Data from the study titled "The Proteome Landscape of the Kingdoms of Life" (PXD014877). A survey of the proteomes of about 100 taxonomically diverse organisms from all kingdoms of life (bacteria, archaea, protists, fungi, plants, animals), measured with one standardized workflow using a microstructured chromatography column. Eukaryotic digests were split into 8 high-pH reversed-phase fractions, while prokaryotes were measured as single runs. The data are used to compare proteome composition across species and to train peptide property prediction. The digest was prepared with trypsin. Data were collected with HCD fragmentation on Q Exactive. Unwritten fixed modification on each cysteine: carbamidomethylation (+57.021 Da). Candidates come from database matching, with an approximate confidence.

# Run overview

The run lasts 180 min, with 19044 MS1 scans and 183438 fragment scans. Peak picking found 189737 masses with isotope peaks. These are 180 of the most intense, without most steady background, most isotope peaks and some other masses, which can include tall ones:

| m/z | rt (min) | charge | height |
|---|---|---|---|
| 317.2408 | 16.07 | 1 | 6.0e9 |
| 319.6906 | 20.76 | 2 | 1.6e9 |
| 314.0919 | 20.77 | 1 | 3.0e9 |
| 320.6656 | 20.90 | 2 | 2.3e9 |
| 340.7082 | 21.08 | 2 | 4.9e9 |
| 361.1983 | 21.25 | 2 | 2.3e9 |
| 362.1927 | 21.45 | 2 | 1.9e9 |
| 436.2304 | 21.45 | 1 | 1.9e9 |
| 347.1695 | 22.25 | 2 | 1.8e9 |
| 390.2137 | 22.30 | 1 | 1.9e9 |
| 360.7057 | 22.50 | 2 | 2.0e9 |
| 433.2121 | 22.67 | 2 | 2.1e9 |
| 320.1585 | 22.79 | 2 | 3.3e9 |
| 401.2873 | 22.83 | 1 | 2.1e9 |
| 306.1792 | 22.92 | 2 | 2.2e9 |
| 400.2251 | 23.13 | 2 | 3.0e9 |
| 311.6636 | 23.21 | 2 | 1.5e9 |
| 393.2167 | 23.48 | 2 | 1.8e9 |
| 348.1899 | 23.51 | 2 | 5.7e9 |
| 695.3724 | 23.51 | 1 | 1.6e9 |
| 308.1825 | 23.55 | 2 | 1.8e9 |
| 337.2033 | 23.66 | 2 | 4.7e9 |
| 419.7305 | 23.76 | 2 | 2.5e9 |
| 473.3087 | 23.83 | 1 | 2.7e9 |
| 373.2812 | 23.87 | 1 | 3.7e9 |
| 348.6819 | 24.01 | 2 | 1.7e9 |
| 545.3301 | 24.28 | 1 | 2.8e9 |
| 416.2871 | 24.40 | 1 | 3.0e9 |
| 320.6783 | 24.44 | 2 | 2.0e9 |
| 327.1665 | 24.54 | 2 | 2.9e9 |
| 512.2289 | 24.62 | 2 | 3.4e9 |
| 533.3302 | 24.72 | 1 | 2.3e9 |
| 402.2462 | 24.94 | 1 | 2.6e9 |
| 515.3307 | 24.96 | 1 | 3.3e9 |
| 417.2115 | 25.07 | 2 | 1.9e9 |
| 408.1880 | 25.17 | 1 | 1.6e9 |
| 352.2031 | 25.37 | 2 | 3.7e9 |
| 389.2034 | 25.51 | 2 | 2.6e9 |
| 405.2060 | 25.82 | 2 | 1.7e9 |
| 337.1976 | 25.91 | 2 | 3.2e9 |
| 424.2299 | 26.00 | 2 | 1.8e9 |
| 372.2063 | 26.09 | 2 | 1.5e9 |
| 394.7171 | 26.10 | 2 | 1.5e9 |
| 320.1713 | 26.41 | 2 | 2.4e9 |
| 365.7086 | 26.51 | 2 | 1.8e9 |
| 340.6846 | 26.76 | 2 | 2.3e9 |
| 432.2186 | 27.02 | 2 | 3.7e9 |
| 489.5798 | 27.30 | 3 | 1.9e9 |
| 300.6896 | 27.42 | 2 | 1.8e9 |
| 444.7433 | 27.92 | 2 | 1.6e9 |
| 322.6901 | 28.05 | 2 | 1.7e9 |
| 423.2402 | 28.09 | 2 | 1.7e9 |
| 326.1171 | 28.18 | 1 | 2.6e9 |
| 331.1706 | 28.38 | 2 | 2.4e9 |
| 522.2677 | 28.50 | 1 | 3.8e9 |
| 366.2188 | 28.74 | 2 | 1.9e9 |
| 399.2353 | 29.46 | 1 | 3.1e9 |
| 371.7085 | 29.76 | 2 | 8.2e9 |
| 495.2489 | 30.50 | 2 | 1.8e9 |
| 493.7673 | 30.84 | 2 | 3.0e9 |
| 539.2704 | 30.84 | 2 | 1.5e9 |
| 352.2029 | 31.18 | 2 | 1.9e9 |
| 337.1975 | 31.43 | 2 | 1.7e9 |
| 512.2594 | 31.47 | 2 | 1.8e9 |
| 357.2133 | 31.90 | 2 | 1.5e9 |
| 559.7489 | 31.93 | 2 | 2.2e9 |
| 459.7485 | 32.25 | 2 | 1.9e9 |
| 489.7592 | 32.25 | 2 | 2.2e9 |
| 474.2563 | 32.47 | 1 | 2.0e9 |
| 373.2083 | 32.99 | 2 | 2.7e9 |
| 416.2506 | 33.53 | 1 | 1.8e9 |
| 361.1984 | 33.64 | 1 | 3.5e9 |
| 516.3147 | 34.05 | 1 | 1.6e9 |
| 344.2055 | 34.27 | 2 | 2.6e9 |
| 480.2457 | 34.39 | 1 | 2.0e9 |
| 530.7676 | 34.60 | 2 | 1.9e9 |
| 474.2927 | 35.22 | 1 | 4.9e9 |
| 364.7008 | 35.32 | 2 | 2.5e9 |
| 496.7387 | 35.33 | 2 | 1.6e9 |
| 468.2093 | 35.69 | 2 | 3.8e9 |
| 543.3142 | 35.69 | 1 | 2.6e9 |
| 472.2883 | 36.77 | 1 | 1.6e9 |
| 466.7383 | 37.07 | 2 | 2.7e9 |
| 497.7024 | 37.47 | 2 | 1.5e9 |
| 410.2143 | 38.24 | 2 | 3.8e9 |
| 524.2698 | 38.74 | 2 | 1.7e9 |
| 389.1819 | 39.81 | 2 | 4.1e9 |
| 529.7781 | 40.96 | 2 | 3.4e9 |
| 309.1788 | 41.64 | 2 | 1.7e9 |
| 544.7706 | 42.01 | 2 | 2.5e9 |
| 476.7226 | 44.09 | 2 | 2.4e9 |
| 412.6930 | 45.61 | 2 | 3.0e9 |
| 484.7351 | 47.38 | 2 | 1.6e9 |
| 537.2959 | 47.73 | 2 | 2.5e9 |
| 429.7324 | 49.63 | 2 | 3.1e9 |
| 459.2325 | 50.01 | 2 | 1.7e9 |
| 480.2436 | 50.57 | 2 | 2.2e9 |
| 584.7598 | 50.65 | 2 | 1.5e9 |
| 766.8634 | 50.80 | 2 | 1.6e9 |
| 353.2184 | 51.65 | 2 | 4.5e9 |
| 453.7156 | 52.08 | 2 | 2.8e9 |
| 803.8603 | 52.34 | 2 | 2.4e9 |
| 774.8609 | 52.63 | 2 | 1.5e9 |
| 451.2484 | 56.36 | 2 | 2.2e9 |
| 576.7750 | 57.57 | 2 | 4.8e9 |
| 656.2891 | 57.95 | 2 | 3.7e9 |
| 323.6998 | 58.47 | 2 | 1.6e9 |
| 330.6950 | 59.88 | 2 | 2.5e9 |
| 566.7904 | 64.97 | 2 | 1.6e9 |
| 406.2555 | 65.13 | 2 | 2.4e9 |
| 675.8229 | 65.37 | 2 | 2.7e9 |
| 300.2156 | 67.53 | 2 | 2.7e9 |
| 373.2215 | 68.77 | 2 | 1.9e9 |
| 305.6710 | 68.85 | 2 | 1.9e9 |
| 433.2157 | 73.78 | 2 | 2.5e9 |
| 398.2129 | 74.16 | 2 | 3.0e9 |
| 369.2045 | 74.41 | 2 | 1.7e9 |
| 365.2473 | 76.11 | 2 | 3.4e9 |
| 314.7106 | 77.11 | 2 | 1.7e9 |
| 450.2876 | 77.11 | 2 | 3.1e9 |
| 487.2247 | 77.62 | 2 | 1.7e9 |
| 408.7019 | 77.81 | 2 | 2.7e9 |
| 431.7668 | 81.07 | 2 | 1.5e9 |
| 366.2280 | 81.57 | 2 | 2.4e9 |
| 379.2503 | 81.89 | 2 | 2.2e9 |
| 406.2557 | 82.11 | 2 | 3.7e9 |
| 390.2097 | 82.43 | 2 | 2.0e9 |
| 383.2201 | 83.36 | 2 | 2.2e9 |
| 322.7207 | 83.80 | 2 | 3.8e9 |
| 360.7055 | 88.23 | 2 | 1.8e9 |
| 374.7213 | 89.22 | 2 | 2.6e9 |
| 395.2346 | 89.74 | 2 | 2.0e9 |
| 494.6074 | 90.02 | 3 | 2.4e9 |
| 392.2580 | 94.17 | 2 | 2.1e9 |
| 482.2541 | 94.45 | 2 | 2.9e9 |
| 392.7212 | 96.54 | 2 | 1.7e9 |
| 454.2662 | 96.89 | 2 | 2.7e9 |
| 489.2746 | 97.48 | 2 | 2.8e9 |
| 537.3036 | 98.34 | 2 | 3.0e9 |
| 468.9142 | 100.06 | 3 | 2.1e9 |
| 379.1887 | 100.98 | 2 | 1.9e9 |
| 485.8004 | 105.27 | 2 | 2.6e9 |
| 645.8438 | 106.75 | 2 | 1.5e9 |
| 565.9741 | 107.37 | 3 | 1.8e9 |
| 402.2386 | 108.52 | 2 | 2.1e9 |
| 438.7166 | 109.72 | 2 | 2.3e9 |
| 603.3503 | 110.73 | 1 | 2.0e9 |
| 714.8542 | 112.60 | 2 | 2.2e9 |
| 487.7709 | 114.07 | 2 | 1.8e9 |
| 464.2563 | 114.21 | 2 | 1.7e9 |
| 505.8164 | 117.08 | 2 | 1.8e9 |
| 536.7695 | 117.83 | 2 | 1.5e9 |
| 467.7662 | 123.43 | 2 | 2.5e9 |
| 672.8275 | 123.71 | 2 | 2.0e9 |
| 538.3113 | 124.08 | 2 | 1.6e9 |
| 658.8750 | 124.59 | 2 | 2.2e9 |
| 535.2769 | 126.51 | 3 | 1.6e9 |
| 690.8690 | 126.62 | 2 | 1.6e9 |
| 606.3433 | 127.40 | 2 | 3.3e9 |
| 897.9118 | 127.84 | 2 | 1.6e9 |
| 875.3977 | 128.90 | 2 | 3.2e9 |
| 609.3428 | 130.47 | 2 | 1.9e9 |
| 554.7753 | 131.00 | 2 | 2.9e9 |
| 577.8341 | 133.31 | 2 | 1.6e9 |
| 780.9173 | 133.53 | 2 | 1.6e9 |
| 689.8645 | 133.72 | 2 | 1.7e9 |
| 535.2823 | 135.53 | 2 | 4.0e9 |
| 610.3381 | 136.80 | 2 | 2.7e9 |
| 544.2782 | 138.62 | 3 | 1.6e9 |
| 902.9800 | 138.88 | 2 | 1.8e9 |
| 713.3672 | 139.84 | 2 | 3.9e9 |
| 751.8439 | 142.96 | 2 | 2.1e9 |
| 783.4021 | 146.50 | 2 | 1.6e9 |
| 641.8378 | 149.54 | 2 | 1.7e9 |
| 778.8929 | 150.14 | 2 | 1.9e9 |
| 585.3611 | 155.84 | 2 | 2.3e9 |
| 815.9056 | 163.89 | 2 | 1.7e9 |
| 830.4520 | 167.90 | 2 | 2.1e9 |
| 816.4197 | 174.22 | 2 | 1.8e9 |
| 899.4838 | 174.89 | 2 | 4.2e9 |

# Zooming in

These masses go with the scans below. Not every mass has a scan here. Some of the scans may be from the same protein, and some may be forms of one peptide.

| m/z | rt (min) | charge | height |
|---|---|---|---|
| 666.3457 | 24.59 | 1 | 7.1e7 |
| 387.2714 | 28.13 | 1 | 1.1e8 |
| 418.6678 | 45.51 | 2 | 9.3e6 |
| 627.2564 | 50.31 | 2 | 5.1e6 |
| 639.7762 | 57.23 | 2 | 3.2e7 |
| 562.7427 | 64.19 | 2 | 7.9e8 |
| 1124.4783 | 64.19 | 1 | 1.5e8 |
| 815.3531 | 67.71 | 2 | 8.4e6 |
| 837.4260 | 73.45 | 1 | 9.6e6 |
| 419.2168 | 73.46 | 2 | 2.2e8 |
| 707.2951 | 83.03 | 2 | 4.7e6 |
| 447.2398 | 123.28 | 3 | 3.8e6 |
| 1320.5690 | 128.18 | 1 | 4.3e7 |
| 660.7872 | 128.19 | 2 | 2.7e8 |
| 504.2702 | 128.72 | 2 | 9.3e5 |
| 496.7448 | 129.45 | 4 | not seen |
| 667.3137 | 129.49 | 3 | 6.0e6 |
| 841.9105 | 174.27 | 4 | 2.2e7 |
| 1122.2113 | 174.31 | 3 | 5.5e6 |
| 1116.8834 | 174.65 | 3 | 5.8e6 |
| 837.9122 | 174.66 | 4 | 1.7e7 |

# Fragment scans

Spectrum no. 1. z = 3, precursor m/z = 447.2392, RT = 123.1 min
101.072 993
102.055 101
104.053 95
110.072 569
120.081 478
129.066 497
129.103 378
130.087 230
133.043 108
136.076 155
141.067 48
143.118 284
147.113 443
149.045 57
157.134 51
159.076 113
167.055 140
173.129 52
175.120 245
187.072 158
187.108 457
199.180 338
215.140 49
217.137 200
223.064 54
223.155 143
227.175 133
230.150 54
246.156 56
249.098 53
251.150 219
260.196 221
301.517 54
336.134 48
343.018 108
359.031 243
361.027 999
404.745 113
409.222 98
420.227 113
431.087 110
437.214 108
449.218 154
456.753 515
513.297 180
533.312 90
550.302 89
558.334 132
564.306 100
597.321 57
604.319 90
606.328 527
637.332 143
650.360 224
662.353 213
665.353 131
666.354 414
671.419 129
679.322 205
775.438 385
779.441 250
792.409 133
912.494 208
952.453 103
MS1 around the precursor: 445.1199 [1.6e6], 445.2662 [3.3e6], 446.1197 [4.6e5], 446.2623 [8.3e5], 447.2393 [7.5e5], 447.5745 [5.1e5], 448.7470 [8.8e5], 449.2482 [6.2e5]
Marked peaks: 147.113 -> y1, 260.196 -> y2, 420.227 -> y3, 533.312 -> y4, 662.353 -> y5, 775.438 -> y6, 912.494 -> y7, 456.753 -> y7 2+, 513.297 -> y8 2+, 606.328 -> y10 2+, 129.066 -> b2, 129.103 -> y1-H2O, 130.087 -> y1-NH3, 597.321 -> y10-H2O 2+, 101.072 -> a2, 437.214 -> internal GELH, 102.055 -> imm. E, 110.072 -> imm. H, 133.043 -> imm. C(cam)
ID: GAGELHLEICLK
ID confidence: near certain, 99%
From: Elongation factor 2 (EEF2, Q90705) (or a close relative)

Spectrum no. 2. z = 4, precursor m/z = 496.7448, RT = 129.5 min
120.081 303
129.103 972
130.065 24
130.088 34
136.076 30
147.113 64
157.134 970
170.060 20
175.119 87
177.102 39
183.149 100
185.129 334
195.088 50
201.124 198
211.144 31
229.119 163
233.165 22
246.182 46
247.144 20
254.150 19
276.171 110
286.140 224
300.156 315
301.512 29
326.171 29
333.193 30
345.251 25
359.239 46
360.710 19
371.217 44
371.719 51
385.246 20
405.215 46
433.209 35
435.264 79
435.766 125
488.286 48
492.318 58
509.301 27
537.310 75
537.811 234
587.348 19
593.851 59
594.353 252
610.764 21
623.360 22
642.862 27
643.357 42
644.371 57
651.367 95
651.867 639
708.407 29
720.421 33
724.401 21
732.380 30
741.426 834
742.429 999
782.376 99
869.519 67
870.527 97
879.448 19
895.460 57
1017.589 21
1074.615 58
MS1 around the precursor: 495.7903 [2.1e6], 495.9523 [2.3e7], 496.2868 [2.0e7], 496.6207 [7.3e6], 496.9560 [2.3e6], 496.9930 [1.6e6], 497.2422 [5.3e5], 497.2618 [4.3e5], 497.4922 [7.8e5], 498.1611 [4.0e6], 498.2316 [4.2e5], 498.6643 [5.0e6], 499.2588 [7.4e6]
Marked peaks: 147.113 -> y1, 246.182 -> y2, 345.251 -> y3, 492.318 -> y4, 623.360 -> y5, 360.710 -> y6 2+, 195.088 -> b2, 129.103 -> y1-H2O, 130.088 -> y1-NH3, 120.081 -> imm. F
ID: GHVFEESQVAGTPMFVVK with a sodium ion in place of a proton (+21.982 Da); the site is not settled
ID confidence: toss-up, 40%
From: Elongation factor 2 (EEF2, Q90705), if the peptide is right

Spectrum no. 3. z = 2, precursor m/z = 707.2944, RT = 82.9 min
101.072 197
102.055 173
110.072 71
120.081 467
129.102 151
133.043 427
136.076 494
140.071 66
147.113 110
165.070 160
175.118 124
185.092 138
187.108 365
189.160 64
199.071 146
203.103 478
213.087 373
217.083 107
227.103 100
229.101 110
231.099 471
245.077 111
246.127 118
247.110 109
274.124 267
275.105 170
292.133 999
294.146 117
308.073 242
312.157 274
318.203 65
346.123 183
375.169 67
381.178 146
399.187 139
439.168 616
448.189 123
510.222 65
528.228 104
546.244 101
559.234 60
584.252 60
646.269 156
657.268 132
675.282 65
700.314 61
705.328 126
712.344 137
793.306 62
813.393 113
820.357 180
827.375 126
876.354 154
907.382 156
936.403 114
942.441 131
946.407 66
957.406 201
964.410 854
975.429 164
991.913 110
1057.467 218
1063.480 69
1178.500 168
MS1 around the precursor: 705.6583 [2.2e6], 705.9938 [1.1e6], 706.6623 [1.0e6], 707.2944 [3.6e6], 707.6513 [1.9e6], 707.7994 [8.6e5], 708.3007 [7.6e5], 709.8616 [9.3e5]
Marked peaks: 292.133 -> y2, 439.168 -> y3, 231.099 -> b2, 546.244 -> b5, 675.282 -> b6, 876.354 -> b8, 975.429 -> b9, 274.124 -> y2-H2O, 375.169 -> y3-CH4SO, 213.087 -> b2-H2O, 312.157 -> b3-H2O, 399.187 -> b4-H2O, 528.228 -> b5-H2O, 657.268 -> b6-H2O, 957.406 -> b9-H2O, 102.055 -> a1, 203.103 -> a2, 346.123 -> internal SEE, 448.189 -> internal SNVM[+15.9949], 133.043 -> imm. C(cam)
ID: ETVSEESNVM[+15.9949]CL
ID confidence: near certain, 99%
From: Elongation factor 2 (EEF2, Q90705)

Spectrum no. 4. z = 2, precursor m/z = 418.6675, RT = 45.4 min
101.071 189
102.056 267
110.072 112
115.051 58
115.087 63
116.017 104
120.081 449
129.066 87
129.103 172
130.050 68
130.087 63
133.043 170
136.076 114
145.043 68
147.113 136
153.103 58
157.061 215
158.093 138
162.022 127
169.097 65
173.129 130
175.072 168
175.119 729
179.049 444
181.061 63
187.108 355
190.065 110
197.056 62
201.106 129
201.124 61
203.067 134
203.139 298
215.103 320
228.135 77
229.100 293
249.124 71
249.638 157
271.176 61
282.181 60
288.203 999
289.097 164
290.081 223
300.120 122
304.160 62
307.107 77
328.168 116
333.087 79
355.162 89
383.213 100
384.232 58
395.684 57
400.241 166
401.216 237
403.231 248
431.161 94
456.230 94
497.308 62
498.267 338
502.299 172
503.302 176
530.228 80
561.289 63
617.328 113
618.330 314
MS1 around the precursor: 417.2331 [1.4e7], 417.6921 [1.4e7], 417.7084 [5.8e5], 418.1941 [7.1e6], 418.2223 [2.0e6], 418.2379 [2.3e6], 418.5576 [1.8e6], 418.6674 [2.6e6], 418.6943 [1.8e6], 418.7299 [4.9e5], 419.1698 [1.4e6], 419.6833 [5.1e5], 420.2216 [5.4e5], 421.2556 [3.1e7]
Marked peaks: 179.049 -> y1, 307.107 -> y2, 203.067 -> b2, 300.120 -> b3, 431.161 -> b4, 530.228 -> b5, 289.097 -> y2-H2O, 290.081 -> y2-NH3, 175.072 -> a2, 101.071 -> imm. Q, 133.043 -> imm. C(cam)
ID: SDPMVQC
ID confidence: likely, 70%
From: Elongation factor 2 (EEF2, Q90705) (or a close relative), if the peptide is right

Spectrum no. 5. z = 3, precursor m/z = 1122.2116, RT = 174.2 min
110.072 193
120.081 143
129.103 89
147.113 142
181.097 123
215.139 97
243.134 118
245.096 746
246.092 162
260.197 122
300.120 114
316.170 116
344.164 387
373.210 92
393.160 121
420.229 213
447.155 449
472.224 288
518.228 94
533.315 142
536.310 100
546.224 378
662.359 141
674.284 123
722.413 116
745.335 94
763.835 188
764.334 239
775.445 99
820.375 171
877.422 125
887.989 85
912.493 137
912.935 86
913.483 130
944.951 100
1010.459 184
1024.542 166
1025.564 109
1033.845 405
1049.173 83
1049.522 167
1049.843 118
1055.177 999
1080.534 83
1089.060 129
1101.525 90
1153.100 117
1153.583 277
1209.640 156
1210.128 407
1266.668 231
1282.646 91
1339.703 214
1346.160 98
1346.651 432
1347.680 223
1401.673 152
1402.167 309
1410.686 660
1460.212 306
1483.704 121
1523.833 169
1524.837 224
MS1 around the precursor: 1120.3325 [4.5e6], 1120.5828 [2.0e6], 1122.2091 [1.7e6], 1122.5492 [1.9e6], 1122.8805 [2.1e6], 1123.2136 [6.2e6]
Relative to scan 1, this peptide measures about 2024.92 Da heavier. Shared peaks include that scan's y1, y2, y3, y4, y5, y6 and y7.
Marked peaks: 147.113 -> y1, 260.197 -> y2, 420.229 -> y3, 533.315 -> y4, 662.359 -> y5, 775.445 -> y6, 912.493 -> y7, 1025.564 -> y8, 1339.703 -> y12, 1523.833 -> y14, 1153.100 -> y21 2+, 1209.640 -> y22 2+, 1346.160 -> y24 2+, 300.120 -> b3, 447.155 -> b4, 546.224 -> b5, 674.284 -> b6, 129.103 -> y1-H2O, 1401.673 -> y25-NH3 2+, 518.228 -> a5, 344.164 -> internal PM[+15.9949]V, 472.224 -> internal PM[+15.9949]VQ, 745.335 -> internal PM[+15.9949]VQCI, 110.072 -> imm. H, 1402.167 -> y25-NH3 2+ isotope, 1524.837 -> y14 isotope
ID: SDPM[+15.9949]VQCIIEESGEHIIAGAGELHLEICLK
ID confidence: near certain, 99%
From: Elongation factor 2 (EEF2, Q90705) (or a close relative)

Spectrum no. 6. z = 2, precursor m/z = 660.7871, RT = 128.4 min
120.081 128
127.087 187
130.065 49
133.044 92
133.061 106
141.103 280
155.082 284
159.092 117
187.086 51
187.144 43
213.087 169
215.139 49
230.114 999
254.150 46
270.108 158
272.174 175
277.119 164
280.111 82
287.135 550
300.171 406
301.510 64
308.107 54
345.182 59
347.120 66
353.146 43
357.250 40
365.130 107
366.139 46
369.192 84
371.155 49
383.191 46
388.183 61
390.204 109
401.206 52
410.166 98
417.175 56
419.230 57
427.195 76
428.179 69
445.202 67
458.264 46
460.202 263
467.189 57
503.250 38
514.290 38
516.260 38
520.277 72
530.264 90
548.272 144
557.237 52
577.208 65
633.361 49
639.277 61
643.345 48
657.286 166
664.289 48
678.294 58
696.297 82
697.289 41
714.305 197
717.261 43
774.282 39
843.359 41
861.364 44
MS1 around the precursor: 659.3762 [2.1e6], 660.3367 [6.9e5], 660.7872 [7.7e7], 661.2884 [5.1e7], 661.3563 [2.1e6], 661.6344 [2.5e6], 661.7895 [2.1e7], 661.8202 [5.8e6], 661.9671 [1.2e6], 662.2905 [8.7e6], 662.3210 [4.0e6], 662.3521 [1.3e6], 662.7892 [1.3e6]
Marked peaks: 133.061 -> y1, 230.114 -> y2, 287.135 -> y3, 388.183 -> y4, 445.202 -> y5, 657.286 -> y7, 714.305 -> y8, 300.171 -> b2, 460.202 -> b3, 664.289 -> b5, 213.087 -> y2-NH3, 270.108 -> y3-NH3, 371.155 -> y4-NH3, 427.195 -> y5-H2O, 428.179 -> y5-NH3, 639.277 -> y7-H2O, 696.297 -> y8-H2O, 843.359 -> y9-H2O, 272.174 -> a2, 127.087 -> internal GP-CO, 155.082 -> internal GP, 280.111 -> internal CF-CO, 308.107 -> internal CF, 347.120 -> internal WC, 365.130 -> internal CFG, 417.175 -> internal FGPD, 120.081 -> imm. F, 133.044 -> imm. C(cam), 159.092 -> imm. W
ID: IWCFGPDGTGPN
ID confidence: near certain, 99%
From: Elongation factor 2 (EEF2, Q90705) (or a close relative)

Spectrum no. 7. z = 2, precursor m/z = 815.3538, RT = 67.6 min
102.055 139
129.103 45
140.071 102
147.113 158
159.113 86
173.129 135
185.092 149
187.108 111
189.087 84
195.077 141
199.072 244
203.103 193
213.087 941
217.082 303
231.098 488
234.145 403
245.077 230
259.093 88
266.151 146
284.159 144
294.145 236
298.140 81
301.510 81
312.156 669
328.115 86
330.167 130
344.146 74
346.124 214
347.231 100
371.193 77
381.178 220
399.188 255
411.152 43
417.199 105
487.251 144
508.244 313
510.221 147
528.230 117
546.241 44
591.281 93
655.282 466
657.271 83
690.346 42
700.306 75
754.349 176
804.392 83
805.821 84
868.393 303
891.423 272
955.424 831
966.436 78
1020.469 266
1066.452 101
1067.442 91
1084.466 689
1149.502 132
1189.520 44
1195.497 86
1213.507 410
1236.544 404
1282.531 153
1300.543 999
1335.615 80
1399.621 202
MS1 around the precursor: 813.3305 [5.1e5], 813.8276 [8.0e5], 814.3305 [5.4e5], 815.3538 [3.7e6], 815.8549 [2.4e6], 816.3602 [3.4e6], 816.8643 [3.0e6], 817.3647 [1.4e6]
Marked peaks: none
ID: unidentified

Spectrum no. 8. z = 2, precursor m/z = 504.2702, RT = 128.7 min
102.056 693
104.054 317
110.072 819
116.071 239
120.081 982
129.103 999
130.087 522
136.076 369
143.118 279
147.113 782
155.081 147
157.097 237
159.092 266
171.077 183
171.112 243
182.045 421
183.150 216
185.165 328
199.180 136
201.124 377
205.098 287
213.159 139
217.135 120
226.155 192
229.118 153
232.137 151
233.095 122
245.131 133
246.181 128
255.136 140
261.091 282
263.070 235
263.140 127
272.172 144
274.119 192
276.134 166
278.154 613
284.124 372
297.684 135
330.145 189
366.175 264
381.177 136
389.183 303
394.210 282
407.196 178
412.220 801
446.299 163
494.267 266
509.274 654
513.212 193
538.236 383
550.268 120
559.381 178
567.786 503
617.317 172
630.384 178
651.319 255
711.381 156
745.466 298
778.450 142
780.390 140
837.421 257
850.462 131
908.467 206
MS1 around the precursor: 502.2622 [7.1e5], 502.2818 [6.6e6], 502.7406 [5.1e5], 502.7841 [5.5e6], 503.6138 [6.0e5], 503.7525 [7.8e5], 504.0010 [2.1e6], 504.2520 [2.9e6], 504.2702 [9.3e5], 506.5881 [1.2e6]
Marked peaks: 147.113 -> y1, 780.390 -> y6, 837.421 -> y7, 908.467 -> y8, 171.112 -> b2, 129.103 -> y1-H2O, 130.087 -> y1-NH3, 143.118 -> a2, 120.081 -> imm. F, 159.092 -> imm. W
ID: VAGFQWATK
ID confidence: toss-up, 60%
From: Elongation factor 2 (EEF2, Q90705) (or a close relative), if the peptide is right

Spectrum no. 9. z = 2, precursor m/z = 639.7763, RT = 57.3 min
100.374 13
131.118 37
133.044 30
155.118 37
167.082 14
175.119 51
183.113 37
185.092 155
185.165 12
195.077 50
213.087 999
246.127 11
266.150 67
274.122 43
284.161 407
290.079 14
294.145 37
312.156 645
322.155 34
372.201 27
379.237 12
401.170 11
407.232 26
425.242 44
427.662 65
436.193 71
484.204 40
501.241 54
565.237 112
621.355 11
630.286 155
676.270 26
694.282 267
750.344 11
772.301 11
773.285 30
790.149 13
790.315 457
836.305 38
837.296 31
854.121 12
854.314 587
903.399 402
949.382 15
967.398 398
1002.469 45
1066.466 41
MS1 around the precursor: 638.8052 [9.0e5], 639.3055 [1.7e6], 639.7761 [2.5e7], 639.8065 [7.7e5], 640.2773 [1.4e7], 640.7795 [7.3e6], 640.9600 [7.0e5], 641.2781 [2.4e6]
Marked peaks: 175.119 -> y1, 322.155 -> y2, 436.193 -> y3, 565.237 -> y4, 694.282 -> y5, 854.314 -> y6, 427.662 -> y6 2+, 967.398 -> y7, 484.204 -> y7 2+, 1066.466 -> y8, 213.087 -> b2, 312.156 -> b3, 425.242 -> b4, 372.201 -> y3-CH4SO, 501.241 -> y4-CH4SO, 630.286 -> y5-CH4SO, 676.270 -> y5-H2O, 790.315 -> y6-CH4SO, 836.305 -> y6-H2O, 903.399 -> y7-CH4SO, 949.382 -> y7-H2O, 1002.469 -> y8-CH4SO, 195.077 -> b2-H2O, 294.145 -> b3-H2O, 407.232 -> b4-H2O, 185.092 -> a2, 284.161 -> a3, 246.127 -> internal LC-CO, 274.122 -> internal LC, 290.079 -> internal CE, 133.044 -> imm. C(cam)
ID: [+26.0157]-EGVLCEENM[+15.9949]R
ID confidence: very likely, 85%
From: Elongation factor 2 (EEF2, Q90705)

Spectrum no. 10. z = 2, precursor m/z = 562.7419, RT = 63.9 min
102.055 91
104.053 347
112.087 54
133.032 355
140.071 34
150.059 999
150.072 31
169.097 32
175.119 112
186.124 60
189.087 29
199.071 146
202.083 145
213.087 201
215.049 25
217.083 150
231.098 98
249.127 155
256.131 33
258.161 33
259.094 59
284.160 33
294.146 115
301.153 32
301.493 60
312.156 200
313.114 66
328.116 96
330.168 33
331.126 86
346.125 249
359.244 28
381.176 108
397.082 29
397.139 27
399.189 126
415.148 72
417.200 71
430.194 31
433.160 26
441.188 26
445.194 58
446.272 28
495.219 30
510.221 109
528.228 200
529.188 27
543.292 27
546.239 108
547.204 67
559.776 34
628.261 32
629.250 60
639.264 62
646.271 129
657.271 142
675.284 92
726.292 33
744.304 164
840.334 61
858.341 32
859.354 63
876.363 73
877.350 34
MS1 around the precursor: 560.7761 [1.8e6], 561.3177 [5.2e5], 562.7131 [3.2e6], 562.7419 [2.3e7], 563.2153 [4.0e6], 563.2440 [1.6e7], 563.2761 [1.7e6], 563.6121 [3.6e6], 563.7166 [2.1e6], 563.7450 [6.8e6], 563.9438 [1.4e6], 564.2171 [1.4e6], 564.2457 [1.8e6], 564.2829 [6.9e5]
Compared with scan 3, the neutral mass is about 289.11 Da lighter. Shared peaks include that scan's b2, b5, b6 and b8. Moved by the same mass: scan 3's y3 to 150.059 (y1 here).
Marked peaks: 150.059 -> y1, 249.127 -> y2, 231.098 -> b2, 330.168 -> b3, 417.200 -> b4, 546.239 -> b5, 675.284 -> b6, 876.363 -> b8, 213.087 -> b2-H2O, 312.156 -> b3-H2O, 399.189 -> b4-H2O, 528.228 -> b5-H2O, 657.271 -> b6-H2O, 744.304 -> b7-H2O, 858.341 -> b8-H2O, 102.055 -> a1, 189.087 -> internal SE-CO, 199.071 -> internal SE-H2O, 202.083 -> internal SN, 217.083 -> internal SE, 259.094 -> internal EE, 301.153 -> internal SNV, 313.114 -> internal ESN-H2O, 328.116 -> internal SEE-H2O, 331.126 -> internal ESN, 346.125 -> internal SEE, 430.194 -> internal ESNV, 433.160 -> internal SEES, 445.194 -> internal VSEE, 104.053 -> imm. M
ID: ETVSEESNVM
ID confidence: near certain, 99%
From: Elongation factor 2 (EEF2, Q90705)

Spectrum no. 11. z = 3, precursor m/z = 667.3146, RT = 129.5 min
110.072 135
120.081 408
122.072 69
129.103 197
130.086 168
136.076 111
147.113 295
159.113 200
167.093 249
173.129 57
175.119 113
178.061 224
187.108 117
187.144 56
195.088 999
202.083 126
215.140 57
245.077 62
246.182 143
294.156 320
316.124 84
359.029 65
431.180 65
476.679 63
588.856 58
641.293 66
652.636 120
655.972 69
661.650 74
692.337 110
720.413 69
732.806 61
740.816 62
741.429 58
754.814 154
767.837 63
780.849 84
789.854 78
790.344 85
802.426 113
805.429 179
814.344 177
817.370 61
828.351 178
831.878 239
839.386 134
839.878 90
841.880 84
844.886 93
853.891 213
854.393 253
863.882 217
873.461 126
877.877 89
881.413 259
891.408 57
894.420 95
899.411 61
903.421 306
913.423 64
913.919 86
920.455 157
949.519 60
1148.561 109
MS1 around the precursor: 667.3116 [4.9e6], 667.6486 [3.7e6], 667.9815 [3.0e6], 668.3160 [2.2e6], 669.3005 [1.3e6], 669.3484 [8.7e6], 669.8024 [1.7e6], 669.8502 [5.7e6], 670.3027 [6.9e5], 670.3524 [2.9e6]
Marked peaks: 147.113 -> y1, 246.182 -> y2, 173.129 -> y3 2+, 720.413 -> y6, 949.519 -> y9, 853.891 -> y15 2+, 903.421 -> y16 2+, 195.088 -> b2, 294.156 -> b3, 476.679 -> b8 2+, 754.814 -> b14 2+, 828.351 -> b15 2+, 877.877 -> b16 2+, 129.103 -> y1-H2O, 130.086 -> y1-NH3, 844.886 -> y15-H2O 2+, 894.420 -> y16-H2O 2+, 167.093 -> a2, 110.072 -> imm. H, 120.081 -> imm. F, 854.393 -> y15 2+ isotope
ID: GHVFEESQVAGTPMFVVK with a calcium ion in place of two protons (+37.947 Da); the site is not settled
ID confidence: very likely, 90%
From: Elongation factor 2 (EEF2, Q90705)

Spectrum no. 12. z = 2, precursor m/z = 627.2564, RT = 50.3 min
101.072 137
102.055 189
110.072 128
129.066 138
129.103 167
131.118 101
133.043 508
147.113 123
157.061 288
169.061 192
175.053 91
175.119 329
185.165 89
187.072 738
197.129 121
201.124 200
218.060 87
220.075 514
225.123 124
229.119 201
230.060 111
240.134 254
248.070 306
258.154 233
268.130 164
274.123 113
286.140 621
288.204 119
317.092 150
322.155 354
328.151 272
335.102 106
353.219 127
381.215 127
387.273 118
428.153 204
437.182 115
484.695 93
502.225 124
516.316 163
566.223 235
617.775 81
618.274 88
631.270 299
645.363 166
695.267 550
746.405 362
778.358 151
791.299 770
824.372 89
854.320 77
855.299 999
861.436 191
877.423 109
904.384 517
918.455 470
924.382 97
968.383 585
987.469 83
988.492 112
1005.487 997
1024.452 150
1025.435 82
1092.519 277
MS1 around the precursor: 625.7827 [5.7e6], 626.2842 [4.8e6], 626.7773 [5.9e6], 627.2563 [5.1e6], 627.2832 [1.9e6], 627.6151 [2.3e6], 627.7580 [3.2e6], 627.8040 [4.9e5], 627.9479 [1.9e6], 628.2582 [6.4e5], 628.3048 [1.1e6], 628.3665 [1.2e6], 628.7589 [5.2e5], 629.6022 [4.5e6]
Marked peaks: 175.119 -> y1, 322.155 -> y2, 437.182 -> y3, 566.223 -> y4, 695.267 -> y5, 855.299 -> y6, 428.153 -> y6 2+, 968.383 -> y7, 484.695 -> y7 2+, 187.072 -> b2, 286.140 -> b3, 258.154 -> y2-CH4SO, 502.225 -> y4-CH4SO, 631.270 -> y5-CH4SO, 791.299 -> y6-CH4SO, 904.384 -> y7-CH4SO, 169.061 -> b2-H2O, 268.130 -> b3-H2O, 381.215 -> b4-H2O, 102.055 -> a1, 133.043 -> imm. C(cam)
ID: EGVLCEEN[+0.9840]M[+15.9949]R
ID confidence: very likely, 90%
From: Elongation factor 2 (EEF2, Q90705)

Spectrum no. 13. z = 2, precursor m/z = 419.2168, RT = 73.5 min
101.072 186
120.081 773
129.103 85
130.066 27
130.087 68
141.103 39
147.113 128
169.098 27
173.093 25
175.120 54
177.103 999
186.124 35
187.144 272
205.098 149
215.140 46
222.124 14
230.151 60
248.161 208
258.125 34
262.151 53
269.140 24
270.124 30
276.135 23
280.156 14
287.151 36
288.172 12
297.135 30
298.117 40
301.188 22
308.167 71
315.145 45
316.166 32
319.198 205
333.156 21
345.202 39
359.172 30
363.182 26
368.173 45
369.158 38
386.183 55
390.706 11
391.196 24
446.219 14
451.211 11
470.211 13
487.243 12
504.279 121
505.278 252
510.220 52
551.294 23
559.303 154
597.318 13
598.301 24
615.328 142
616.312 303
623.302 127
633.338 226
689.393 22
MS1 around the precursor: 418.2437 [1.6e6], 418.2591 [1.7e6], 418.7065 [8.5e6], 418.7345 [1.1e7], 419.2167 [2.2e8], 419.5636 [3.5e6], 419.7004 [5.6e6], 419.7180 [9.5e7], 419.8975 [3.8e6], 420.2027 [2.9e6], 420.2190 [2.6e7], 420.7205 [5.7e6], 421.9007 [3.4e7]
Marked peaks: 147.113 -> y1, 248.161 -> y2, 319.198 -> y3, 505.278 -> y4, 633.338 -> y5, 390.706 -> y6 2+, 205.098 -> b2, 333.156 -> b3, 129.103 -> y1-H2O, 130.087 -> y1-NH3, 230.151 -> y2-H2O, 301.188 -> y3-H2O, 615.328 -> y5-H2O, 616.312 -> y5-NH3, 308.167 -> y5-H2O 2+, 315.145 -> b3-H2O, 177.103 -> a2, 173.093 -> internal AT, 258.125 -> internal WA, 276.135 -> internal FQ, 359.172 -> internal WAT, 386.183 -> internal QWA, 101.072 -> imm. Q, 120.081 -> imm. F
ID: GFQWATK
ID confidence: very likely, 95%
From: Elongation factor 2 (EEF2, Q90705) (or a close relative)

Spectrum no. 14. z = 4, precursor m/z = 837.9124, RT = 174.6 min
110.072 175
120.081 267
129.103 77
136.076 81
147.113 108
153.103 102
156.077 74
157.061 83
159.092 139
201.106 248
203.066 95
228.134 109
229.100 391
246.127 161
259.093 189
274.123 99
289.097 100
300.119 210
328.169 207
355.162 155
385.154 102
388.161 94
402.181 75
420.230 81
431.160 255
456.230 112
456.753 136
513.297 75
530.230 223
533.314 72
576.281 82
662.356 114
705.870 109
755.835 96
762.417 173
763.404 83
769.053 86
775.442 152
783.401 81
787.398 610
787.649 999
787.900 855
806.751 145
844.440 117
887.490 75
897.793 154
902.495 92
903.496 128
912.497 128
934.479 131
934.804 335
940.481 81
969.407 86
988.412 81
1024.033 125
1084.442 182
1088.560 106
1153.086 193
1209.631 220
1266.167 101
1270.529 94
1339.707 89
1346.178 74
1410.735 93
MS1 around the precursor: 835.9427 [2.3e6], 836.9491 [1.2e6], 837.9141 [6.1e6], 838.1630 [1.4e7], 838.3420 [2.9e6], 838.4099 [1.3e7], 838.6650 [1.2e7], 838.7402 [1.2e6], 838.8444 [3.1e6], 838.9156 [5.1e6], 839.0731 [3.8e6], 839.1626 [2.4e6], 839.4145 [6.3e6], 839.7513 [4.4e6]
Compared with scan 5, this peptide measures about 15.99 Da lighter. Shared peaks include scan 5's y4, y5, y6, y7, y12, y21 2+, y22 2+ and y24 2+. Shifted by that mass: scan 5's b4 to 431.160, b5 to 530.230.
Marked peaks: 147.113 -> y1, 420.230 -> y3, 533.314 -> y4, 662.356 -> y5, 775.442 -> y6, 912.497 -> y7, 456.753 -> y7 2+, 513.297 -> y8 2+, 1339.707 -> y12, 1410.735 -> y13, 705.870 -> y13 2+, 762.417 -> y14 2+, 887.490 -> y16 2+, 1024.033 -> y19 2+, 1088.560 -> y20 2+, 1153.086 -> y21 2+, 769.053 -> y21 3+, 1209.631 -> y22 2+, 806.751 -> y22 3+, 1266.167 -> y23 2+, 844.440 -> y23 3+, 1346.178 -> y24 2+, 897.793 -> y24 3+, 940.481 -> y25 3+, 787.398 -> y28 4+, 203.066 -> b2, 300.119 -> b3, 431.160 -> b4, 530.230 -> b5, 129.103 -> y1-H2O, 328.169 -> internal PMV, 402.181 -> internal QCI, 456.230 -> internal PMVQ, 110.072 -> imm. H, 787.649 -> y28 4+ isotope, 787.900 -> y28 4+ 2nd isotope
ID: SDPMVQCIIEESGEHIIAGAGELHLEICLK
ID confidence: near certain, 99%
From: Elongation factor 2 (EEF2, Q90705) (or a close relative)

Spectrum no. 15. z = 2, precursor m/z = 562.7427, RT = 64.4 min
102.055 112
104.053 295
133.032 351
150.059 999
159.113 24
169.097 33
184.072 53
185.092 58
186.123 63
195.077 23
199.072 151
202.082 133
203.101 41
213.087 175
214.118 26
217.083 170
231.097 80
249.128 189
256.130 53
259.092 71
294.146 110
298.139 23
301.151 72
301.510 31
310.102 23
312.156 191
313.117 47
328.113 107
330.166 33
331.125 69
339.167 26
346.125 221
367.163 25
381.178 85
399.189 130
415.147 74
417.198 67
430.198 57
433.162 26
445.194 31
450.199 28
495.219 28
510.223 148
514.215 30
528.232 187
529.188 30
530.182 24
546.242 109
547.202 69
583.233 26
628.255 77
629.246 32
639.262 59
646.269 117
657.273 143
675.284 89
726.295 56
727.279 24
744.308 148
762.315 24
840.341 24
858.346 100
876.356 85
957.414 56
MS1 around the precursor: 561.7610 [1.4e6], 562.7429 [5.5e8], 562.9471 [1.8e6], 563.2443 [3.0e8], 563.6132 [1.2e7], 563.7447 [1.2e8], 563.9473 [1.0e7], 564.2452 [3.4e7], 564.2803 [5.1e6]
The same precursor as scan 10. The peaks in common include scan 10's b2, b3, b4, b5, b6, b8, y1 and y2.
Marked peaks: 150.059 -> y1, 249.128 -> y2, 450.199 -> y4, 231.097 -> b2, 330.166 -> b3, 417.198 -> b4, 546.242 -> b5, 675.284 -> b6, 762.315 -> b7, 876.356 -> b8, 213.087 -> b2-H2O, 312.156 -> b3-H2O, 399.189 -> b4-H2O, 528.232 -> b5-H2O, 657.273 -> b6-H2O, 744.308 -> b7-H2O, 858.346 -> b8-H2O, 957.414 -> b9-H2O, 102.055 -> a1, 203.101 -> a2, 184.072 -> internal SN-H2O, 186.123 -> internal NV-CO, 199.072 -> internal SE-H2O, 202.082 -> internal SN, 214.118 -> internal NV, 217.083 -> internal SE, 259.092 -> internal EE, 301.151 -> internal SNV, 313.117 -> internal ESN-H2O, 328.113 -> internal SEE-H2O, 331.125 -> internal ESN, 346.125 -> internal SEE, 445.194 -> internal VSEE, 104.053 -> imm. M
ID: ETVSEESNVM
ID confidence: near certain, 99%
From: Elongation factor 2 (EEF2, Q90705)

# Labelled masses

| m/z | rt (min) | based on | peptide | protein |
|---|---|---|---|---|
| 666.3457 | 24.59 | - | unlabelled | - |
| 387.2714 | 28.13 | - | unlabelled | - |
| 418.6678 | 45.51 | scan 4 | SDPMVQC (uncertain) | EEF2 (or a close relative), if the peptide is right |
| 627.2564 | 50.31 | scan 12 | EGVLCEEN[+0.9840]M[+15.9949]R | EEF2 |
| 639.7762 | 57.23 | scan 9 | [+26.0157]-EGVLCEENM[+15.9949]R | EEF2 |
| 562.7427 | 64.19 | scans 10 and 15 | ETVSEESNVM | EEF2 |
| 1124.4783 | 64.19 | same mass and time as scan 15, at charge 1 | ETVSEESNVM | EEF2 |
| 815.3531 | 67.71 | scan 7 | unlabelled | - |
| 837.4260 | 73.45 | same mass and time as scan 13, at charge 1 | GFQWATK | EEF2 (or a close relative) |
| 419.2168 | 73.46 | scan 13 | GFQWATK | EEF2 (or a close relative) |
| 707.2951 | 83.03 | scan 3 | ETVSEESNVM[+15.9949]CL | EEF2 |
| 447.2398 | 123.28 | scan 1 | GAGELHLEICLK | EEF2 (or a close relative) |
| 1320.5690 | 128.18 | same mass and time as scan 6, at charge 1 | IWCFGPDGTGPN | EEF2 (or a close relative) |
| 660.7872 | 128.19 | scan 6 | IWCFGPDGTGPN | EEF2 (or a close relative) |
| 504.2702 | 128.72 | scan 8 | VAGFQWATK (uncertain) | EEF2 (or a close relative), if the peptide is right |
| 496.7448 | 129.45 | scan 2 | GHVFEESQVAGTPMFVVK plus a sodium ion in place of a proton (+21.982 Da), site not determined (only a guess) | EEF2, if the peptide is right |
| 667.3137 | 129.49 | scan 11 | GHVFEESQVAGTPMFVVK plus a calcium ion in place of two protons (+37.947 Da), site not determined | EEF2 |
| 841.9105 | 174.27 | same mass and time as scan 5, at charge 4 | SDPM[+15.9949]VQCIIEESGEHIIAGAGELHLEICLK | EEF2 (or a close relative) |
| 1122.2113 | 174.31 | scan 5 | SDPM[+15.9949]VQCIIEESGEHIIAGAGELHLEICLK | EEF2 (or a close relative) |
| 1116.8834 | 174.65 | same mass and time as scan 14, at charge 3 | SDPMVQCIIEESGEHIIAGAGELHLEICLK | EEF2 (or a close relative) |
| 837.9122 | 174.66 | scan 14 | SDPMVQCIIEESGEHIIAGAGELHLEICLK | EEF2 (or a close relative) |

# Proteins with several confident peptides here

- Scans 1, 3, 5, 6, 9, 10, 11, 12, 13, 14 and 15: 8 peptides of Elongation factor 2 (EEF2, Q90705). These scans cover residues 530-559, 581-592, 649-660, 682-698 and 768-785 of its 858 residues. 4 of the peptides could also come from a close relative. Scans 2, 4 and 8 may belong here too.